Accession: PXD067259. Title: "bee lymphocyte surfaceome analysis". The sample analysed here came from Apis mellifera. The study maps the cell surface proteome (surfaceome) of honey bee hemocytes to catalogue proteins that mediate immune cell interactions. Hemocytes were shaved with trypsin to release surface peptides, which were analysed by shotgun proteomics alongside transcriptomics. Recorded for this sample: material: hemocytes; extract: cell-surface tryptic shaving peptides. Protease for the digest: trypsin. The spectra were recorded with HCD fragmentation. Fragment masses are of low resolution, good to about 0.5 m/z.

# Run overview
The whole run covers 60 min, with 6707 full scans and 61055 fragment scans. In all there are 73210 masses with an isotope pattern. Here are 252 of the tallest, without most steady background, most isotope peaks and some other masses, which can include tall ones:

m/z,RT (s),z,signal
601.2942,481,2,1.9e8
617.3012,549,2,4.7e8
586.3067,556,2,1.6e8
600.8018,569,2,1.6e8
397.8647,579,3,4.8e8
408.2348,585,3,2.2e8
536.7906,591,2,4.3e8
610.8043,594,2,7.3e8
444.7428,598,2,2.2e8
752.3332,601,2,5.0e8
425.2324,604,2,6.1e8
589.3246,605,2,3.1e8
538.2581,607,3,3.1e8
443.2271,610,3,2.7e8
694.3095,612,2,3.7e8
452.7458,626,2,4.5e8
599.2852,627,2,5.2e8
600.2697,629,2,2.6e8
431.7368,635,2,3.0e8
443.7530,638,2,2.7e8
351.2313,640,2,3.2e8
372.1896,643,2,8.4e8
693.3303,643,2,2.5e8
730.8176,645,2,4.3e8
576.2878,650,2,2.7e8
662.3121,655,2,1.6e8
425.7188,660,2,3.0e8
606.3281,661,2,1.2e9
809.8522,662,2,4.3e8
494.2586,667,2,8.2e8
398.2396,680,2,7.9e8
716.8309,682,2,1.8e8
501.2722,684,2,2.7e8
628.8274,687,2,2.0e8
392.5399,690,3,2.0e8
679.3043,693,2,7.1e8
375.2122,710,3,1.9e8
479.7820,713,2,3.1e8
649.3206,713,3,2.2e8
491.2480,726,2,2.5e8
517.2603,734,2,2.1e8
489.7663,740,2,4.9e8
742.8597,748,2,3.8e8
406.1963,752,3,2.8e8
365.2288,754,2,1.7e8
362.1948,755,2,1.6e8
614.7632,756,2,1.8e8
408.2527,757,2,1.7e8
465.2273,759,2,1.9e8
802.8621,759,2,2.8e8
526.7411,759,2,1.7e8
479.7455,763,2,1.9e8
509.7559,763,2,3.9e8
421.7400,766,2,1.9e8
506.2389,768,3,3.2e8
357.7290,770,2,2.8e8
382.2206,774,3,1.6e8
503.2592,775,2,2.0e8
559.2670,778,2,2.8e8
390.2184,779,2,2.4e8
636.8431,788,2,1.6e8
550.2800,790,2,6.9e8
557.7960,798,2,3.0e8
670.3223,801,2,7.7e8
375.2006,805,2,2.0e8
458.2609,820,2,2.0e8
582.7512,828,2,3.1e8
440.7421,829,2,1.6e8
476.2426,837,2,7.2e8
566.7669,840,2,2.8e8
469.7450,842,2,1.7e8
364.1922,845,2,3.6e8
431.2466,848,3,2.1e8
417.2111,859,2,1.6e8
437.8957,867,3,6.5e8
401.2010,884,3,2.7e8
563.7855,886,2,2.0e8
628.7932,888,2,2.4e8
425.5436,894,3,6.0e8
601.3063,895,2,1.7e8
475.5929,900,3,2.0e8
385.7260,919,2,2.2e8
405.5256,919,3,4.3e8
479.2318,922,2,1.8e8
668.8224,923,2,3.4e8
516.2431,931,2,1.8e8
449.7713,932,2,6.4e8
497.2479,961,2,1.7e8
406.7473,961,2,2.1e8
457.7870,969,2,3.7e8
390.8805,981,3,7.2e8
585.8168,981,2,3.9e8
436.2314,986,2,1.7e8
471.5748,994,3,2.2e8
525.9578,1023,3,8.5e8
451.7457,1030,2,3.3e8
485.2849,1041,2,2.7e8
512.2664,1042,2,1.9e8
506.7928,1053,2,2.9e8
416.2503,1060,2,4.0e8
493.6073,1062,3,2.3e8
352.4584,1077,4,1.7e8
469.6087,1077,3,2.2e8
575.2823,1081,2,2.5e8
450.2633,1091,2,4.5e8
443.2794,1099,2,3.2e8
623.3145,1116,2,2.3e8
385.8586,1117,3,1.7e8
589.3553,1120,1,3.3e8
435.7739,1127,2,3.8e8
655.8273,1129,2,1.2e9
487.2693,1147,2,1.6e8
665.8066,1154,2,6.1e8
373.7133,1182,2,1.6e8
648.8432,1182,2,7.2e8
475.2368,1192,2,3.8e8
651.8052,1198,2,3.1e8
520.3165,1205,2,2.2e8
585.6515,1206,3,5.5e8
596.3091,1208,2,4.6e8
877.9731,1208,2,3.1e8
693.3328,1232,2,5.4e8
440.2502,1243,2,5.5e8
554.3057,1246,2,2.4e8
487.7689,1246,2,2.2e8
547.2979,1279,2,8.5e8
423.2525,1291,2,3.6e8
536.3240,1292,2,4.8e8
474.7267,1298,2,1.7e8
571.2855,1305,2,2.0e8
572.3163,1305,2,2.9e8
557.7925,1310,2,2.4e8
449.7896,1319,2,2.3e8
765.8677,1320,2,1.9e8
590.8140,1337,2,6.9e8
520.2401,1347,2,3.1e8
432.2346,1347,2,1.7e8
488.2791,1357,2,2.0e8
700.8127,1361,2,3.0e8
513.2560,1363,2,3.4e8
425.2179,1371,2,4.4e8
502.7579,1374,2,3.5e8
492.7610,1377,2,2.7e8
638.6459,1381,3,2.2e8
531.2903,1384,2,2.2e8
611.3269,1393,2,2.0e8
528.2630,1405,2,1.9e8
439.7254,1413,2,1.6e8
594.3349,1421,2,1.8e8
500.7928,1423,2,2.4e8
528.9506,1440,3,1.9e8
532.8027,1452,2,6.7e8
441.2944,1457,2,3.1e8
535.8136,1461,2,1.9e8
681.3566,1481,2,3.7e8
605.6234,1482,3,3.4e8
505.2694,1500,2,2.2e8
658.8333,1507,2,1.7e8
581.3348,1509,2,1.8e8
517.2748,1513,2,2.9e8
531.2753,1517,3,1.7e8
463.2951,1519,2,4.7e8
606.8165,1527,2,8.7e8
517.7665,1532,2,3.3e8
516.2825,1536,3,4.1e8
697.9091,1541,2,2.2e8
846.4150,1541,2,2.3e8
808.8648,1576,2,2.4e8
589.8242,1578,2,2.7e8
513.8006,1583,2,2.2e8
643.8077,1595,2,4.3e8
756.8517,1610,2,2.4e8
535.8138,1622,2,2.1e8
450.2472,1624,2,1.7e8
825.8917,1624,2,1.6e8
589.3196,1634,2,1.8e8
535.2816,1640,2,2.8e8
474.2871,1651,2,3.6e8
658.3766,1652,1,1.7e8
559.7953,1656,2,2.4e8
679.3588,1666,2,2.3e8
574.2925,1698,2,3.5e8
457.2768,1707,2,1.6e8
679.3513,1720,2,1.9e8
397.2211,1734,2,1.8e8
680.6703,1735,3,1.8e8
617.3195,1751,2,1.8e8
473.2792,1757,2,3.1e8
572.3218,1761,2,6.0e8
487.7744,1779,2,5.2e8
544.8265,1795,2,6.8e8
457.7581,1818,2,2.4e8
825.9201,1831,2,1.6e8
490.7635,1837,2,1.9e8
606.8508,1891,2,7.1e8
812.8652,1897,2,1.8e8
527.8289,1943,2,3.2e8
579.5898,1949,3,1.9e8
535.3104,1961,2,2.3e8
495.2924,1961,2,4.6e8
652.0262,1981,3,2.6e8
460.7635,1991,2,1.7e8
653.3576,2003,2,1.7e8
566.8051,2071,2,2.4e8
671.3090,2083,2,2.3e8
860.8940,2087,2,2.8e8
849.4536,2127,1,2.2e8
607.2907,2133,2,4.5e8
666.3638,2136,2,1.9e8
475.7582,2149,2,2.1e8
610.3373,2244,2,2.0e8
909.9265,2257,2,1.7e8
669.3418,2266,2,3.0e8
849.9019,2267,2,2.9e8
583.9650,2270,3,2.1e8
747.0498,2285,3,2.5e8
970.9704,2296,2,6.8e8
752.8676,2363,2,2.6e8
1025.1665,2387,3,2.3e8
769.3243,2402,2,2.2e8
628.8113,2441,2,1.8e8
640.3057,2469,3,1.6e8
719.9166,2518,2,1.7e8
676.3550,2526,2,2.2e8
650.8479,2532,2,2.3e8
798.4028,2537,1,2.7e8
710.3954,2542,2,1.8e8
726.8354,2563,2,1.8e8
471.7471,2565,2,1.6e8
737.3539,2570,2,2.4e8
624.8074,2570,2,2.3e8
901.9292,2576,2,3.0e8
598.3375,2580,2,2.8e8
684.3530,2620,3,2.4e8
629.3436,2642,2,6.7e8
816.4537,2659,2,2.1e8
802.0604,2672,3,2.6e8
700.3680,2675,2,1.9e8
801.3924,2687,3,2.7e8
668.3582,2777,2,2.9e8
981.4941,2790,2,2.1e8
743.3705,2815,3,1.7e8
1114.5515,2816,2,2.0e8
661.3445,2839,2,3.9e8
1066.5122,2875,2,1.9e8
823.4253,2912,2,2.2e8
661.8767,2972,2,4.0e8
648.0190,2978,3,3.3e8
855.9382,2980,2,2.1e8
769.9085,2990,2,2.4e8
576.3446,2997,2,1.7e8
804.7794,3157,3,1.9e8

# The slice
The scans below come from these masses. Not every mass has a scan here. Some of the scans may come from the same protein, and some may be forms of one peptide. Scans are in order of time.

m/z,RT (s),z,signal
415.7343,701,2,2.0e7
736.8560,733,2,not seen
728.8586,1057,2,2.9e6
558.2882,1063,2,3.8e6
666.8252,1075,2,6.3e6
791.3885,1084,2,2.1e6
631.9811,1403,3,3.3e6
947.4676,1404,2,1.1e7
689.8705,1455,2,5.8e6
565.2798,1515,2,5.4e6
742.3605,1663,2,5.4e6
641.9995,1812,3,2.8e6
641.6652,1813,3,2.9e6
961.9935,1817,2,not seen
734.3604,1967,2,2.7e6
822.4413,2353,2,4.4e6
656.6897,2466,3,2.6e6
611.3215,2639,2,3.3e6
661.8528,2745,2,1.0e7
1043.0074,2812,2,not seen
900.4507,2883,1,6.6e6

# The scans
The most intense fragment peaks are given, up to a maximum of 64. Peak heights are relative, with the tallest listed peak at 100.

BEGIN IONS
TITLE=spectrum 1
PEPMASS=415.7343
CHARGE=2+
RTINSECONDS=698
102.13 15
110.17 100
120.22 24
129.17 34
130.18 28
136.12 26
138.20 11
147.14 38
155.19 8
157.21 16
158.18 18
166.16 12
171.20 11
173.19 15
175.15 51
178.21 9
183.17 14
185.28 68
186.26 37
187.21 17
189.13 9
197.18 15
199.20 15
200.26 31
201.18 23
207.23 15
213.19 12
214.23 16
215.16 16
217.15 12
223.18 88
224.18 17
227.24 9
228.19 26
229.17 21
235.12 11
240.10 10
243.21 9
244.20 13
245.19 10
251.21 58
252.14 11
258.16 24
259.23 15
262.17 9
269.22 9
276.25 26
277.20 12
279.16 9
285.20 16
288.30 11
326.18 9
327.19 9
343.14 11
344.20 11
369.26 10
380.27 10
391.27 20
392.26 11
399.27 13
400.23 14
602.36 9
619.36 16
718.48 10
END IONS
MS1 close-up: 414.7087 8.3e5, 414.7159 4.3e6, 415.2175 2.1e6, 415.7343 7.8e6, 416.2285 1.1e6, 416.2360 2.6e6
Proposed sequence: no reliable match

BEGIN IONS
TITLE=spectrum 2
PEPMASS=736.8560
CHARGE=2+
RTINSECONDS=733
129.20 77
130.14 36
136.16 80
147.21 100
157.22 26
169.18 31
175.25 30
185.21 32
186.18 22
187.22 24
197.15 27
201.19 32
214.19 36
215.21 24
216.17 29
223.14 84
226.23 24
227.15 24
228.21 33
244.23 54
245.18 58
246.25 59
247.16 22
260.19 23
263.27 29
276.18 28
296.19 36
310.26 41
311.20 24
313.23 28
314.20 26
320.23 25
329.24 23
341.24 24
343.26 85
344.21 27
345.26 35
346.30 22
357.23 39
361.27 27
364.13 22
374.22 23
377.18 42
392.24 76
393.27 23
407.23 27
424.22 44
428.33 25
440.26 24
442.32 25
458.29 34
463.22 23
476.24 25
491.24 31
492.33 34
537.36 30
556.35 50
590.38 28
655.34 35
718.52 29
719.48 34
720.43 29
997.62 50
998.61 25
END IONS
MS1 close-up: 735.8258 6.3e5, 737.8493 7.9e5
Proposed sequence: VGGM[Oxidation]DPNTENVPVK
How sure: confident
Peak annotations: 129.20: a2, 147.21: y1, 157.22: b2, 214.19: b3, 228.21: y2-H2O, 246.25: y2, 343.26: y3, 361.27: b4, 442.32: y4, 458.29: b5-H2O, 476.24: b5, 556.35: y5, 997.62: y9, 998.61: y9 isotope

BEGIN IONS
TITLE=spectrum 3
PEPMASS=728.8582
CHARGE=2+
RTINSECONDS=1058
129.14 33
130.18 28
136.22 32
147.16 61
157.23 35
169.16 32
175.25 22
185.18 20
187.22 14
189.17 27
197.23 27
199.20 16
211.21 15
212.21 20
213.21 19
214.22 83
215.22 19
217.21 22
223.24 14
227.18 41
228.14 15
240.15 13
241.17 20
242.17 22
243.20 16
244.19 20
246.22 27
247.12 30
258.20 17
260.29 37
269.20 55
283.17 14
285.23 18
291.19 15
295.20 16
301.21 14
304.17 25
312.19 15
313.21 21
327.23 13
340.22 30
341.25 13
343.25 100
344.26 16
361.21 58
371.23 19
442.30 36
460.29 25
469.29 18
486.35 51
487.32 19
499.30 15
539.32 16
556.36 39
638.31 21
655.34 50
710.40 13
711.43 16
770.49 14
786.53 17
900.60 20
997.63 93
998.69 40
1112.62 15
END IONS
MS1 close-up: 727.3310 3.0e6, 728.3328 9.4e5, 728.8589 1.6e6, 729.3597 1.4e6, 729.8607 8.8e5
Compared with scan 2, this peptide measures about 16.00 Da lighter. Shared peaks include that scan's b2, b3, y1, y2, y3, y4, y5 and y9. Shifted by that mass: that scan's b5 to 460.29.
Proposed sequence: VGGMDPNTENVPVK
How sure: confident
Peak annotations: 129.14: a2, 147.16: y1, 157.23: b2, 214.22: b3, 246.22: y2, 327.23: b4-H2O, 343.25: y3, 442.30: y4, 460.29: b5, 499.30: y9++, 539.32: b6-H2O or y5-NH3, 556.36: y5, 786.53: y7, 900.60: y8, 997.63: y9, 998.69: y9 isotope, 1112.62: y10

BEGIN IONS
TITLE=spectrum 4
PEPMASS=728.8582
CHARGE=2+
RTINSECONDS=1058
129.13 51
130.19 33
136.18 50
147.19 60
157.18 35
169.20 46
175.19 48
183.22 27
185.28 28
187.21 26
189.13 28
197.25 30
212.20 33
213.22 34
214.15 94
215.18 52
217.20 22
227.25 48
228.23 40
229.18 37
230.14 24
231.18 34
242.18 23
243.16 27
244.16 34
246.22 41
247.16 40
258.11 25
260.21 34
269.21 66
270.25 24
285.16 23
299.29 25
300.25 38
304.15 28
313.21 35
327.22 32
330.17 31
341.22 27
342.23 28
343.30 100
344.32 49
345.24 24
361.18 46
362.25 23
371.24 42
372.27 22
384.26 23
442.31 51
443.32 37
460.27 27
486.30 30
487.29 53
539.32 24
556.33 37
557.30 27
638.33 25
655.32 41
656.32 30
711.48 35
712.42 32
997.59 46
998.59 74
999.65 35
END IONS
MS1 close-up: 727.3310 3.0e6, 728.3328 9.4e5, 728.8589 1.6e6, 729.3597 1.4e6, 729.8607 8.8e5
The same precursor as scan 3 and at about the same time. Shared peaks include that scan's b3, b5, y1, y2, y3, y4, y5 and y9.
Proposed sequence: VGGMDPNTENVPVK
How sure: confident
Peak annotations: 129.13: a2, 147.19: y1, 157.18: b2, 214.15: b3, 246.22: y2, 327.22: b4-H2O, 343.30: y3, 345.24: b4, 442.31: y4, 460.27: b5, 539.32: y5-NH3 or b6-H2O, 556.33: y5, 557.30: b6, 997.59: y9

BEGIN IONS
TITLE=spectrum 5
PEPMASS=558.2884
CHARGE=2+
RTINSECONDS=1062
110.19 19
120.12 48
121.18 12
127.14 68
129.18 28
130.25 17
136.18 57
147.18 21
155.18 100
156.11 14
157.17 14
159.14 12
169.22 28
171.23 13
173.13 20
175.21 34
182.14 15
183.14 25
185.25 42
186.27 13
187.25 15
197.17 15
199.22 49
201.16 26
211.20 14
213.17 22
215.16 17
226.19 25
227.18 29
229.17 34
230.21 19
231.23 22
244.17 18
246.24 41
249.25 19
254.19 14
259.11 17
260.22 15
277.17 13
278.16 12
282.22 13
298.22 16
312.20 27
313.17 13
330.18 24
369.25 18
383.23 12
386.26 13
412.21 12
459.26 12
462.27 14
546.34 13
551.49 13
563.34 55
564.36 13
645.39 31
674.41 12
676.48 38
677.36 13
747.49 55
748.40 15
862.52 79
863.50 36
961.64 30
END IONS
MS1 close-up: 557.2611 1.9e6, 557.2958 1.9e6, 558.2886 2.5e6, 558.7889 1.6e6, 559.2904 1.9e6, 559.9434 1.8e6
Proposed sequence: GPVDAITSEAR
How sure: confident
Peak annotations: 127.14: a2, 155.18: b2, 175.21: y1, 226.19: a3, 229.17: y2-NH3, 246.24: y2, 254.19: b3, 282.22: y5++, 369.25: b4, 462.27: y4, 546.34: y5-NH3, 563.34: y5, 564.36: y5 isotope, 676.48: y6, 677.36: y6 isotope, 747.49: y7, 748.40: y7 isotope, 862.52: y8, 863.50: y8 isotope, 961.64: y9

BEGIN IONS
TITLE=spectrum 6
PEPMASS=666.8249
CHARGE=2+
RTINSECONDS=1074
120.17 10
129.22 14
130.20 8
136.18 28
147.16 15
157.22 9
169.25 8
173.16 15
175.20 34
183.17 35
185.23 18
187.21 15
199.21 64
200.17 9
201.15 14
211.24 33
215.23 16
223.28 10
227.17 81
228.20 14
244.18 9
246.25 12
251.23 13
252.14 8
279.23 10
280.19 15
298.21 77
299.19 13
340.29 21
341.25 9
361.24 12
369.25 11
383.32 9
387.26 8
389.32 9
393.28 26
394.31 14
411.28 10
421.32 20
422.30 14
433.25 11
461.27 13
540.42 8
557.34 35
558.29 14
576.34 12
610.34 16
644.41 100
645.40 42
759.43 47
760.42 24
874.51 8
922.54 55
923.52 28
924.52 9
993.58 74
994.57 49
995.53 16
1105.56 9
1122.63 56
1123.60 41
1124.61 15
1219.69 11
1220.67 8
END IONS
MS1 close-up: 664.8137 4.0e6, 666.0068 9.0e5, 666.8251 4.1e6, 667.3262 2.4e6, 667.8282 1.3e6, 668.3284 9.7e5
Proposed sequence: LPEAYDSPVGER
How sure: confident
Peak annotations: 136.18: immonium Y, 157.22: y1-H2O, 175.20: y1, 183.17: a2, 211.24: b2, 340.29: b3, 361.24: y3, 383.32: a4, 393.28: b4-H2O, 411.28: b4, 540.42: y5-NH3, 557.34: y5, 558.29: y5 isotope, 610.34: y11++, 644.41: y6, 645.40: y6 isotope, 759.43: y7, 760.42: y7 isotope, 922.54: y8, 923.52: y8 isotope, 993.58: y9, 994.57: y9 isotope, 1105.56: y10-NH3, 1122.63: y10, 1123.60: y10 isotope, 1219.69: y11, 1220.67: y11 isotope

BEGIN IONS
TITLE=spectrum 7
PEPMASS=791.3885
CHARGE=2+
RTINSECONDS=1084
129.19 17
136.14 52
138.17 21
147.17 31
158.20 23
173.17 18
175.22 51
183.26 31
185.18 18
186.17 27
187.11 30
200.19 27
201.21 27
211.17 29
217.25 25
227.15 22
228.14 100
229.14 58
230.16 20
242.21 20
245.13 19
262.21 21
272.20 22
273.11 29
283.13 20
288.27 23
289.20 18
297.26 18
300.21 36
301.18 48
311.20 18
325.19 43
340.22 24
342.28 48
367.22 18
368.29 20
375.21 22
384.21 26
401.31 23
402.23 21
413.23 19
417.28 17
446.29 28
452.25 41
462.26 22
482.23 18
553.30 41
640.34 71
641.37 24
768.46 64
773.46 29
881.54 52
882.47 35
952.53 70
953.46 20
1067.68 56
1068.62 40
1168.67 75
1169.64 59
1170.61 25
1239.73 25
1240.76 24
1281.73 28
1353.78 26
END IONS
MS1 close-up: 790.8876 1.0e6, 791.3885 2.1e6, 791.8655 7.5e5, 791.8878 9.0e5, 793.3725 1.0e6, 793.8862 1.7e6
Proposed sequence: LNNATDALQSTYNR with an M+1 precursor
How sure: probable
Peak annotations: 136.14: immonium Y, 158.20: y1-NH3, 175.22: y1, 200.19: a2, 211.17: b2-NH3, 228.14: b2, 272.20: y2-NH3, 289.20: y2, 325.19: b3-NH3, 342.28: b3, 413.23: b4, 452.25: y3, 553.30: y4, 640.34: y5, 641.37: y5 isotope, 768.46: y6, 881.54: y7, 882.47: y7 isotope, 952.53: y8, 953.46: y8 isotope, 1067.68: y9, 1068.62: y9 isotope, 1168.67: y10, 1169.64: y10 isotope, 1239.73: y11, 1240.76: y11 isotope, 1353.78: y12

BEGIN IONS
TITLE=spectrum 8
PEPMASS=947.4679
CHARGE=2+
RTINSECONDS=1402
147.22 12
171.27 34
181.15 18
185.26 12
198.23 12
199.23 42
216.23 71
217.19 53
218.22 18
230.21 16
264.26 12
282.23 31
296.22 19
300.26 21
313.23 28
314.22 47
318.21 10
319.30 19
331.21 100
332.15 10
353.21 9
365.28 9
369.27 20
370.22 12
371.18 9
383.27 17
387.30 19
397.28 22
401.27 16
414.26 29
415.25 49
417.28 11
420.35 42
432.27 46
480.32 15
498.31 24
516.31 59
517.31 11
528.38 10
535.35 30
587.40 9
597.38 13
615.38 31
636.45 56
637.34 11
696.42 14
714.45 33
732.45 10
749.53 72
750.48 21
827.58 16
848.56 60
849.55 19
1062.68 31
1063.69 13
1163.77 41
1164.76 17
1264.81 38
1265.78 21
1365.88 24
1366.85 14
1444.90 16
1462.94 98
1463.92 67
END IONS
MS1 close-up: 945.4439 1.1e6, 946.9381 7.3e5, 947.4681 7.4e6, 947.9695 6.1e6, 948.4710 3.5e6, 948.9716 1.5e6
Proposed sequence: TNDTPTTTDVVLTDTTAK
How sure: confident
Peak annotations: 147.22: y1, 198.23: b2-H2O, 199.23: b2-NH3, 216.23: b2, 218.22: y2, 313.23: b3-H2O, 314.22: b3-NH3, 319.30: y3, 331.21: b3, 414.26: b4-H2O, 415.25: b4-NH3, 420.35: y4, 432.27: b4, 535.35: y5, 636.45: y6, 637.34: y6 isotope, 714.45: b7-NH3, 749.53: y7, 750.48: y7 isotope, 848.56: y8, 849.55: y8 isotope, 1062.68: y10, 1063.69: y10 isotope, 1163.77: y11, 1164.76: y11 isotope, 1264.81: y12, 1265.78: y12 isotope, 1365.88: y13, 1366.85: y13 isotope, 1444.90: y14-H2O, 1462.94: y14, 1463.92: y14 isotope

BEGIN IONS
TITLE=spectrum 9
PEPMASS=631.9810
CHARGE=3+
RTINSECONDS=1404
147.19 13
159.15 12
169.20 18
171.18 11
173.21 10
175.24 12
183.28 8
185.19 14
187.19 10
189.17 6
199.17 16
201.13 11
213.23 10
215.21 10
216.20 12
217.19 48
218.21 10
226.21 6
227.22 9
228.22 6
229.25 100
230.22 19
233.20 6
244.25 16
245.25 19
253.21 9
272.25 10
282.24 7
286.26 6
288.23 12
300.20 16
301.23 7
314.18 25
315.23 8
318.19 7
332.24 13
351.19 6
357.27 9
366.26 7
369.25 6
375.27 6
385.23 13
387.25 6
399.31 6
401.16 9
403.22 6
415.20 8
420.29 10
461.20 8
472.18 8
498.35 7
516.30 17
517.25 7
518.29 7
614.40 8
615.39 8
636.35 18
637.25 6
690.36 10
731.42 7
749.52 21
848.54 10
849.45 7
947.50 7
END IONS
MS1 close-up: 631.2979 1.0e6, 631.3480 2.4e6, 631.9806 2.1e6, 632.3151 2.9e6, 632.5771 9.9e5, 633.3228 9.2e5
Same neutral mass as scan 8, in a different charge state and at about the same time. The peaks in common include scan 8's b2, y1, y2, y4, y6, y7 and y8.
Proposed sequence: TNDTPTTTDVVLTDTTAK
How sure: confident
Peak annotations: 147.19: y1, 199.17: b2-NH3, 216.20: b2, 218.21: y2, 314.18: b3-NH3, 375.27: y7++, 403.22: y4-NH3, 415.20: b4-NH3, 420.29: y4, 636.35: y6, 637.25: y6 isotope, 749.52: y7, 848.54: y8, 849.45: y8 isotope, 947.50: b9

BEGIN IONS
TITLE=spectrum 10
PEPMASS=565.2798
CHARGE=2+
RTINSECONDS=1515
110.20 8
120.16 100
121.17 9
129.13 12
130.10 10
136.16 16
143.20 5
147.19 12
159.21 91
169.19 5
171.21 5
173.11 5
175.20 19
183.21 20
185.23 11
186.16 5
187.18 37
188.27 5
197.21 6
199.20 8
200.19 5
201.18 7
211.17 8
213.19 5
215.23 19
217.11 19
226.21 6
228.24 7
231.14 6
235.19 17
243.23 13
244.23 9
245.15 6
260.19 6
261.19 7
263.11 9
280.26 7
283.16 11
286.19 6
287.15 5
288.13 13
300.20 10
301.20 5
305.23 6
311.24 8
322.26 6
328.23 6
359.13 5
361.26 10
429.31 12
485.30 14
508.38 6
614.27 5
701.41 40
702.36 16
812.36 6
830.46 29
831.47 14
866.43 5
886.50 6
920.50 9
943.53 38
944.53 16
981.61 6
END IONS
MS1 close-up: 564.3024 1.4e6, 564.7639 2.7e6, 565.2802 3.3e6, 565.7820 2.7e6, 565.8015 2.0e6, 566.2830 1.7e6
Proposed sequence: SVLESEYFR
How sure: confident
Peak annotations: 120.16: immonium F, 136.16: immonium Y, 159.21: a2, 169.19: b2-H2O, 175.20: y1, 187.18: b2, 300.20: b3, 305.23: y2-NH3, 322.26: y2, 429.31: b4, 485.30: y3, 614.27: y4, 701.41: y5, 702.36: y5 isotope, 812.36: y6-H2O, 830.46: y6, 831.47: y6 isotope, 943.53: y7, 944.53: y7 isotope

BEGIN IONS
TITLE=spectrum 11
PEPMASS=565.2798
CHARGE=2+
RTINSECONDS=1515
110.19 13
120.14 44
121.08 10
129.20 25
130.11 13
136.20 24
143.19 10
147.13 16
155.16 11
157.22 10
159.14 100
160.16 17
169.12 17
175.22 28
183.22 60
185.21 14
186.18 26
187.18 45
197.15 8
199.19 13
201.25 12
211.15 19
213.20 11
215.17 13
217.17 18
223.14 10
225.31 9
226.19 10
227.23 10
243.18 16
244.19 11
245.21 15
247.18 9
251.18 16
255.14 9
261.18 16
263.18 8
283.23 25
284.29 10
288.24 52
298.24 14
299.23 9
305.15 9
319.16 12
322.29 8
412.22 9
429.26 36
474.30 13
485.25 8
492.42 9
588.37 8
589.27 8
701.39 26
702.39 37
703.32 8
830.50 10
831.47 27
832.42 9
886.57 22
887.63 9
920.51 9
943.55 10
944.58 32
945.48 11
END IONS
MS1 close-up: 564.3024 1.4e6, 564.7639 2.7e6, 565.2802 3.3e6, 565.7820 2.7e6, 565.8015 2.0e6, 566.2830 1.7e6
The same precursor as scan 10 and at about the same time. The peaks in common include that scan's b2, b4, y1, y2, y3, y5, y6 and y7.
Proposed sequence: SVLESEYFR
How sure: confident
Peak annotations: 120.14: immonium F, 136.20: immonium Y, 157.22: y1-H2O, 159.14: a2, 169.12: b2-H2O, 175.22: y1, 187.18: b2, 322.29: y2, 429.26: b4, 485.25: y3, 701.39: y5, 830.50: y6, 943.55: y7

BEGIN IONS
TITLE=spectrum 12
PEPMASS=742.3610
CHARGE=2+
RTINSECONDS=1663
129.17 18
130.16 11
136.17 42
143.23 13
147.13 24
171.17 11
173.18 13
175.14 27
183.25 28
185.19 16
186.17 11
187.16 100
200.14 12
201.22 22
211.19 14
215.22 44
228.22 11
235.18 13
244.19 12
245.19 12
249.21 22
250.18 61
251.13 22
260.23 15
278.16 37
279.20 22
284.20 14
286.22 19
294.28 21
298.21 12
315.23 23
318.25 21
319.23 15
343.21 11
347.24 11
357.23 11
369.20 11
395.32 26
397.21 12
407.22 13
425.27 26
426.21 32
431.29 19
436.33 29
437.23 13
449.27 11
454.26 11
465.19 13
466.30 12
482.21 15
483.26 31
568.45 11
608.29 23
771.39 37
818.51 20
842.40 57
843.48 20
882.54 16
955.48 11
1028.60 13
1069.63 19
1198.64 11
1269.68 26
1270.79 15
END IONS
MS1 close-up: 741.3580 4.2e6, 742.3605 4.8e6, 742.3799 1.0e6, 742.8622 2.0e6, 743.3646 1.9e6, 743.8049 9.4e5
Proposed sequence: TIAENIAYGDNFR
How sure: confident
Peak annotations: 136.17: immonium Y, 175.14: y1, 187.16: a2, 215.22: b2, 286.22: b3, 397.21: b4-H2O, 436.33: y3, 608.29: y5, 771.39: y6, 842.40: y7, 843.48: y7 isotope, 955.48: y8, 1069.63: y9, 1198.64: y10, 1269.68: y11, 1270.79: y11 isotope

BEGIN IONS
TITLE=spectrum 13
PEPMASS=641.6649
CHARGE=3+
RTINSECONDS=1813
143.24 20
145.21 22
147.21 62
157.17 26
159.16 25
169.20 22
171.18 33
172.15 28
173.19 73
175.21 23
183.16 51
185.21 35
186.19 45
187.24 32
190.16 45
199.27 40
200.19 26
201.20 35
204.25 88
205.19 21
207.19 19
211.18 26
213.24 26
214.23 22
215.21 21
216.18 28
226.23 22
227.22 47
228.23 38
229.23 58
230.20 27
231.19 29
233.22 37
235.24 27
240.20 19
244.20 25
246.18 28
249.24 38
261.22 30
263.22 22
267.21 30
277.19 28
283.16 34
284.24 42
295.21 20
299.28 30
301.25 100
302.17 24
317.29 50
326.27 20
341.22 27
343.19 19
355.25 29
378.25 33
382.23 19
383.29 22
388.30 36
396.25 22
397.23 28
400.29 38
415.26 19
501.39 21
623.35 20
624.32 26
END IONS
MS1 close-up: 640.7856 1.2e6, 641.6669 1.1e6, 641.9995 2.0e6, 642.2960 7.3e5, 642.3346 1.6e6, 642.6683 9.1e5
Proposed sequence: DGQVVEQGTHEELLALGK
How sure: probable
Peak annotations: 145.21: a2, 147.21: y1, 173.19: b2, 186.19: y2-H2O, 204.25: y2, 299.28: y3-H2O, 301.25: b3, 317.29: y3, 382.23: b4-H2O, 383.29: b4-NH3, 388.30: y4, 400.29: b4, 501.39: y5

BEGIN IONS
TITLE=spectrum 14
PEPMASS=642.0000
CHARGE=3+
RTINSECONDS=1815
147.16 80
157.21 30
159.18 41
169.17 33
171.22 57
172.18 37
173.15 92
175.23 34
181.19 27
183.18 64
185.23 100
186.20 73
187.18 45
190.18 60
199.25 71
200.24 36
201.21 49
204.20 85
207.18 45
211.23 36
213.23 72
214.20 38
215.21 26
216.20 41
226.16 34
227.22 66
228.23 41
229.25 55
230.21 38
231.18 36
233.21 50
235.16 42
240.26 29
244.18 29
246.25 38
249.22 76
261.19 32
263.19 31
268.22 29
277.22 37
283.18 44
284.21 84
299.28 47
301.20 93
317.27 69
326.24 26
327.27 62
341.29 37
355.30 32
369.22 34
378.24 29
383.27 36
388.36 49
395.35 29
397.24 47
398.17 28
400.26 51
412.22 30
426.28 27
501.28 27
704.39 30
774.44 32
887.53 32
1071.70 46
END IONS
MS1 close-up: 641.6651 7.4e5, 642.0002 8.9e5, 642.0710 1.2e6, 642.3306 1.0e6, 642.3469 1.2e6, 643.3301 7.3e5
Proposed sequence: DGQVVEQGTHEELLALGK with an M+1 precursor
How sure: probable
Peak annotations: 147.16: y1, 173.15: b2, 204.20: y2, 283.18: b3-H2O, 299.28: y3-H2O, 301.20: b3, 317.27: y3, 388.36: y4, 400.26: b4, 501.28: y5

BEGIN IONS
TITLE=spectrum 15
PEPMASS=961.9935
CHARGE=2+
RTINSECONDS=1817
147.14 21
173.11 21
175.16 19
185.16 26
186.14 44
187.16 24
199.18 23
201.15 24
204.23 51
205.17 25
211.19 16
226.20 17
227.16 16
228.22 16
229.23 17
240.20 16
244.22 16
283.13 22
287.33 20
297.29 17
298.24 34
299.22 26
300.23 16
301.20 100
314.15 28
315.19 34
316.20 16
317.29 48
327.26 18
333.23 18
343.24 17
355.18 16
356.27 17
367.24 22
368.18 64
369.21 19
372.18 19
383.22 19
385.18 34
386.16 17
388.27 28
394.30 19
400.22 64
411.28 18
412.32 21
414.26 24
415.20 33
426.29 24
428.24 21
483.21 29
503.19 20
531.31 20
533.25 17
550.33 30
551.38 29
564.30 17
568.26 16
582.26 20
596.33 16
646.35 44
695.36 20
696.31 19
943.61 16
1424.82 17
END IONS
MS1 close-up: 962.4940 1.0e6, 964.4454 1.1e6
Same neutral mass as scan 13, at another charge and at about the same time. Shared peaks include that scan's b2, b3, b4, y1, y2, y3 and y4.
Proposed sequence: DGQVVEQGTHEELLALGK
How sure: probable
Peak annotations: 147.14: y1, 173.11: b2, 186.14: y2-H2O, 204.23: y2, 283.13: b3-H2O, 301.20: b3, 317.29: y3, 372.18: a4, 383.22: b4-NH3, 388.27: y4, 400.22: b4, 1424.82: y13

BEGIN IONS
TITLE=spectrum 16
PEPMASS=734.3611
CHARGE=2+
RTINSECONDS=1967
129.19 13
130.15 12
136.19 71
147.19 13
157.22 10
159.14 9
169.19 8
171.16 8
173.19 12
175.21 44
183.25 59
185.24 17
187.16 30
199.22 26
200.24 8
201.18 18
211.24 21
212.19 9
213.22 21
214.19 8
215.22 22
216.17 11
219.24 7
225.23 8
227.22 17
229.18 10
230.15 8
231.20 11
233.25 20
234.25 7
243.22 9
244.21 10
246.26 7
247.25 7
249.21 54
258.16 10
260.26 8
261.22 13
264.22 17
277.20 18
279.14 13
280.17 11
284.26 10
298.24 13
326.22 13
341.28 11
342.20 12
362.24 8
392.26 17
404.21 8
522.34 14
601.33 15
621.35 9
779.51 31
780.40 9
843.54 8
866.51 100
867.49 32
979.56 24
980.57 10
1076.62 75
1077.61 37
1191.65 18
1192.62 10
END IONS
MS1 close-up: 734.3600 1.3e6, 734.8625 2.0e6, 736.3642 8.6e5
Proposed sequence: LYDPISGTVTMDR
How sure: confident
Peak annotations: 136.19: immonium Y, 157.22: y1-H2O, 175.21: y1, 249.21: a2, 277.20: b2, 392.26: b3, 404.21: y3-NH3, 522.34: y4, 621.35: y5, 779.51: y7, 780.40: y7 isotope, 866.51: y8, 867.49: y8 isotope, 979.56: y9, 980.57: y9 isotope, 1076.62: y10, 1077.61: y10 isotope, 1191.65: y11, 1192.62: y11 isotope

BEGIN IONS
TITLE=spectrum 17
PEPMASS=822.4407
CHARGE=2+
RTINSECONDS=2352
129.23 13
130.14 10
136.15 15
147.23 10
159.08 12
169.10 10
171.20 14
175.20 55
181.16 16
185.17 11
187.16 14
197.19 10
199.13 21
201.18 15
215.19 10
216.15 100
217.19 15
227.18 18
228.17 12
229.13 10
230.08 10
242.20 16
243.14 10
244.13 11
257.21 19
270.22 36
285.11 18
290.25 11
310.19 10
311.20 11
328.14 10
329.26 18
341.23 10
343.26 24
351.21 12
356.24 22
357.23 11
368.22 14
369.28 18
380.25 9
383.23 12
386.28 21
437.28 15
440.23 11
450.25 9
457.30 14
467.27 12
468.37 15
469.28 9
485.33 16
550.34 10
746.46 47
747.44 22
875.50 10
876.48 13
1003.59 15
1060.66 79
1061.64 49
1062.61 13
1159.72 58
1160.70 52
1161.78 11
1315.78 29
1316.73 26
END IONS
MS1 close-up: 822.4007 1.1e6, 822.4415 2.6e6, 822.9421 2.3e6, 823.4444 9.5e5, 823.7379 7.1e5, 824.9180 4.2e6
Proposed sequence: SQLGVVGQEPVLFDR
How sure: confident
Peak annotations: 175.20: y1, 199.13: b2-NH3, 216.15: b2, 290.25: y2, 311.20: b3-H2O, 329.26: b3, 368.22: b4-H2O, 369.28: b4-NH3, 386.28: b4, 437.28: y3, 457.30: a5, 467.27: b5-H2O, 468.37: b5-NH3, 485.33: b5, 550.34: y4, 746.46: y6, 747.44: y6 isotope, 875.50: y7, 1003.59: y8, 1060.66: y9, 1061.64: y9 isotope, 1159.72: y10, 1160.70: y10 isotope, 1315.78: y12, 1316.73: y12 isotope

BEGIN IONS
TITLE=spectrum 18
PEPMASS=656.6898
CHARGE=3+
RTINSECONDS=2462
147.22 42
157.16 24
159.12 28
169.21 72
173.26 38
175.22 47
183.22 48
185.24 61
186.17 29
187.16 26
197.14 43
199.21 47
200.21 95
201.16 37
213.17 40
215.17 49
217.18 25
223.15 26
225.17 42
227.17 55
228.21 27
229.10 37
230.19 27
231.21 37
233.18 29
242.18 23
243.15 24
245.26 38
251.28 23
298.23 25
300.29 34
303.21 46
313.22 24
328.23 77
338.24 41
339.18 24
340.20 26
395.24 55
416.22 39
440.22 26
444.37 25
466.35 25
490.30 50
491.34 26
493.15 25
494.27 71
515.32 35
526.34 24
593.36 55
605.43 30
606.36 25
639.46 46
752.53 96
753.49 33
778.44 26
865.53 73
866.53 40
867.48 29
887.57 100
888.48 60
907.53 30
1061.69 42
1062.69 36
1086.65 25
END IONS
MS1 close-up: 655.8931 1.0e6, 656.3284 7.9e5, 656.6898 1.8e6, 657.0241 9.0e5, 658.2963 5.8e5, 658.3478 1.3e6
Proposed sequence: SHIGVVGQEPVLFDTTIR
How sure: confident
Peak annotations: 157.16: y1-H2O, 175.22: y1, 197.14: a2, 225.17: b2, 338.24: b3, 395.24: b4, 466.35: a5, 490.30: y4, 494.27: b5, 593.36: b6, 605.43: y5, 752.53: y6, 753.49: y6 isotope, 778.44: b8, 865.53: y7, 866.53: y7 isotope, 907.53: b9, 1061.69: y9, 1062.69: y9 isotope, 1086.65: b11-NH3

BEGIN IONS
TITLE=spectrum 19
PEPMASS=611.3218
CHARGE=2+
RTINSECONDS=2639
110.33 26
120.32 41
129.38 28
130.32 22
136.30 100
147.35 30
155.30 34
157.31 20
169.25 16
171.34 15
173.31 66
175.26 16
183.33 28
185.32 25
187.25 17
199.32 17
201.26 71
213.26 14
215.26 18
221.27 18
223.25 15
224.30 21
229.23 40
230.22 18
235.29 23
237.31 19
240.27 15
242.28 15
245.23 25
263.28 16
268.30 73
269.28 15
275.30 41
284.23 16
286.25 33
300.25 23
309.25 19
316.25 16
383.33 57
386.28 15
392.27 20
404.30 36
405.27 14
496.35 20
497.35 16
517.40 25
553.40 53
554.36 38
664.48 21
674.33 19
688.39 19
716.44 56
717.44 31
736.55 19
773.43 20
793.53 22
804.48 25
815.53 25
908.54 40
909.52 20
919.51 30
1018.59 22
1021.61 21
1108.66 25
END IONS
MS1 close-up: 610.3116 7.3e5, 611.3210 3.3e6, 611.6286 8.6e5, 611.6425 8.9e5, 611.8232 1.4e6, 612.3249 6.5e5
Proposed sequence: LSLDEFIEGAK
How sure: confident
Peak annotations: 120.32: immonium F, 147.35: y1, 173.31: a2, 201.26: b2, 275.30: y3, 286.25: a3, 386.28: y4-H2O, 404.30: y4, 517.40: y5, 664.48: y6, 793.53: y7, 908.54: y8, 909.52: y8 isotope, 1021.61: y9, 1108.66: y10

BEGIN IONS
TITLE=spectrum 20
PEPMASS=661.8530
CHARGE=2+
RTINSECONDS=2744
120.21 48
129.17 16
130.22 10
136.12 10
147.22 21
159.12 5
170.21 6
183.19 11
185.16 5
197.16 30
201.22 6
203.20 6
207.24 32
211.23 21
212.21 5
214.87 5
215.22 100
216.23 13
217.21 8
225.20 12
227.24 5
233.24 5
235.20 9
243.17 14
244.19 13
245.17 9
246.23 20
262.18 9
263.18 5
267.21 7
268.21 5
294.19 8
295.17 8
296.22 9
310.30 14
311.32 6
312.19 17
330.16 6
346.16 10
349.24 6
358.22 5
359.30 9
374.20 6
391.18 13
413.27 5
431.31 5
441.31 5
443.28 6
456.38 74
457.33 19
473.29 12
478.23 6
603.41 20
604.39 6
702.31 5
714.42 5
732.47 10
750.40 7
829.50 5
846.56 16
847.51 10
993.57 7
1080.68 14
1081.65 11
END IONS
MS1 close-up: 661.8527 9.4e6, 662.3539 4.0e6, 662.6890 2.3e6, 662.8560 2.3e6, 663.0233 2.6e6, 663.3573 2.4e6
Proposed sequence: EISFNEFPLVK
How sure: confident
Peak annotations: 120.21: immonium F, 129.17: y1-H2O, 147.22: y1, 215.22: a2, 225.20: b2-H2O, 243.17: b2, 246.23: y2, 312.19: b3-H2O, 330.16: b3, 359.30: y3, 456.38: y4, 457.33: y4 isotope, 603.41: y5, 604.39: y5 isotope, 702.31: b6-H2O, 714.42: y6-H2O, 732.47: y6, 829.50: y7-NH3, 846.56: y7, 847.51: y7 isotope, 993.57: y8, 1080.68: y9, 1081.65: y9 isotope

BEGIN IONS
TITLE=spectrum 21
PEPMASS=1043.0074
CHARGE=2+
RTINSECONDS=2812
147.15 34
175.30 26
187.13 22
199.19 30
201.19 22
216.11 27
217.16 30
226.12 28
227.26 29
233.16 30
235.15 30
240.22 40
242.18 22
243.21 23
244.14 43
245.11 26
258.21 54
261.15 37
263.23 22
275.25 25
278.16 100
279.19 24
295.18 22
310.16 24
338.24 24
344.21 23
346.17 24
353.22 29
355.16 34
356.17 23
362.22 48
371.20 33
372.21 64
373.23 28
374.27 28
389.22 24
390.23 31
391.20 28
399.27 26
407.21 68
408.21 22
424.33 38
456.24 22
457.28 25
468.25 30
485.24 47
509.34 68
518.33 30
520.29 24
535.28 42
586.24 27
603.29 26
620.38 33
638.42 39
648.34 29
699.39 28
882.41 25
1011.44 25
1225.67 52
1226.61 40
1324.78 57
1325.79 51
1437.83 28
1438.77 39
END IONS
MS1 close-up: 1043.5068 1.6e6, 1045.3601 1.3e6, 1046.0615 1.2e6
Proposed sequence: YNEQLIVTLEEDEFSQK
How sure: confident
Peak annotations: 147.15: y1, 258.21: y2-NH3, 261.15: b2-NH3, 275.25: y2, 278.16: b2, 344.21: y3-H2O, 362.22: y3, 389.22: b3-H2O, 390.23: b3-NH3, 407.21: b3, 408.21: b3 isotope, 509.34: y4, 518.33: b4-NH3, 535.28: b4, 620.38: a5 or y5-H2O, 638.42: y5, 648.34: b5, 882.41: y7, 1011.44: y8, 1225.67: y10, 1226.61: y10 isotope, 1324.78: y11, 1325.79: y11 isotope, 1437.83: y12

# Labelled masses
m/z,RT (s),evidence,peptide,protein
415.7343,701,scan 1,not assigned,-
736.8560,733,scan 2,VGGM[Oxidation]DPNTENVPVK,Plexin-A4 (A0A7M7H236)
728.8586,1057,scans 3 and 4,VGGMDPNTENVPVK,Plexin-A4 (A0A7M7H236)
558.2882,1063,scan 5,GPVDAITSEAR,Plexin-A4 (A0A7M7H236)
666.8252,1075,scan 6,LPEAYDSPVGER,ABC-type xenobiotic transporter (A0A7M7GX13)
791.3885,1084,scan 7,LNNATDALQSTYNR with an M+1 precursor,-
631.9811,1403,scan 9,TNDTPTTTDVVLTDTTAK,MICOS complex subunit (A0A7M7RAH0)
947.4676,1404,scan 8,TNDTPTTTDVVLTDTTAK,MICOS complex subunit (A0A7M7RAH0)
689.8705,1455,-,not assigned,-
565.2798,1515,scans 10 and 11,SVLESEYFR,MICOS complex subunit (A0A7M7RAH0)
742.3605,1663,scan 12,TIAENIAYGDNFR,ABC-type xenobiotic transporter (A0A7M7GX13)
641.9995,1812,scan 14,DGQVVEQGTHEELLALGK with an M+1 precursor,ABC-type xenobiotic transporter (A0A7M7GX13)
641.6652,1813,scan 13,DGQVVEQGTHEELLALGK,ABC-type xenobiotic transporter (A0A7M7GX13)
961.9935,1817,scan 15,DGQVVEQGTHEELLALGK,ABC-type xenobiotic transporter (A0A7M7GX13)
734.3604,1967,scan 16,LYDPISGTVTMDR,ABC-type xenobiotic transporter (A0A7M7GX13)
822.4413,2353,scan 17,SQLGVVGQEPVLFDR,ABC-type xenobiotic transporter (A0A7M7GX13)
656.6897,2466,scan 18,SHIGVVGQEPVLFDTTIR,ABC-type xenobiotic transporter (A0A7M7GX13)
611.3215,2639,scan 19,LSLDEFIEGAK,Neurocalcin homolog (A0A7M7R5H8)
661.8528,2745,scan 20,EISFNEFPLVK,MICOS complex subunit (A0A7M7RAH0)
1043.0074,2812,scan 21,YNEQLIVTLEEDEFSQK,Plexin-A4 (A0A7M7H236)
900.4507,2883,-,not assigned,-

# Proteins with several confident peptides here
- Scans 2, 3, 4, 5 and 21: 3 peptides of Plexin-A4 (LOC410785, A0A7M7H236). These scans cover residues 1500-1510, 1541-1554 and 1897-1913 of its 1932 residues.
- Scans 6, 12, 13, 14, 15, 16, 17 and 18: 6 peptides of ABC-type xenobiotic transporter (551167, A0A7M7GX13). These scans cover residues 533-550, 581-592, 668-685, 1150-1162 and 1175-1202 of its 1343 residues.
- Scans 8, 9, 10, 11 and 20: 3 peptides of MICOS complex subunit (552009, A0A7M7RAH0). These scans cover residues 192-211 and 221-238 of its 245 residues.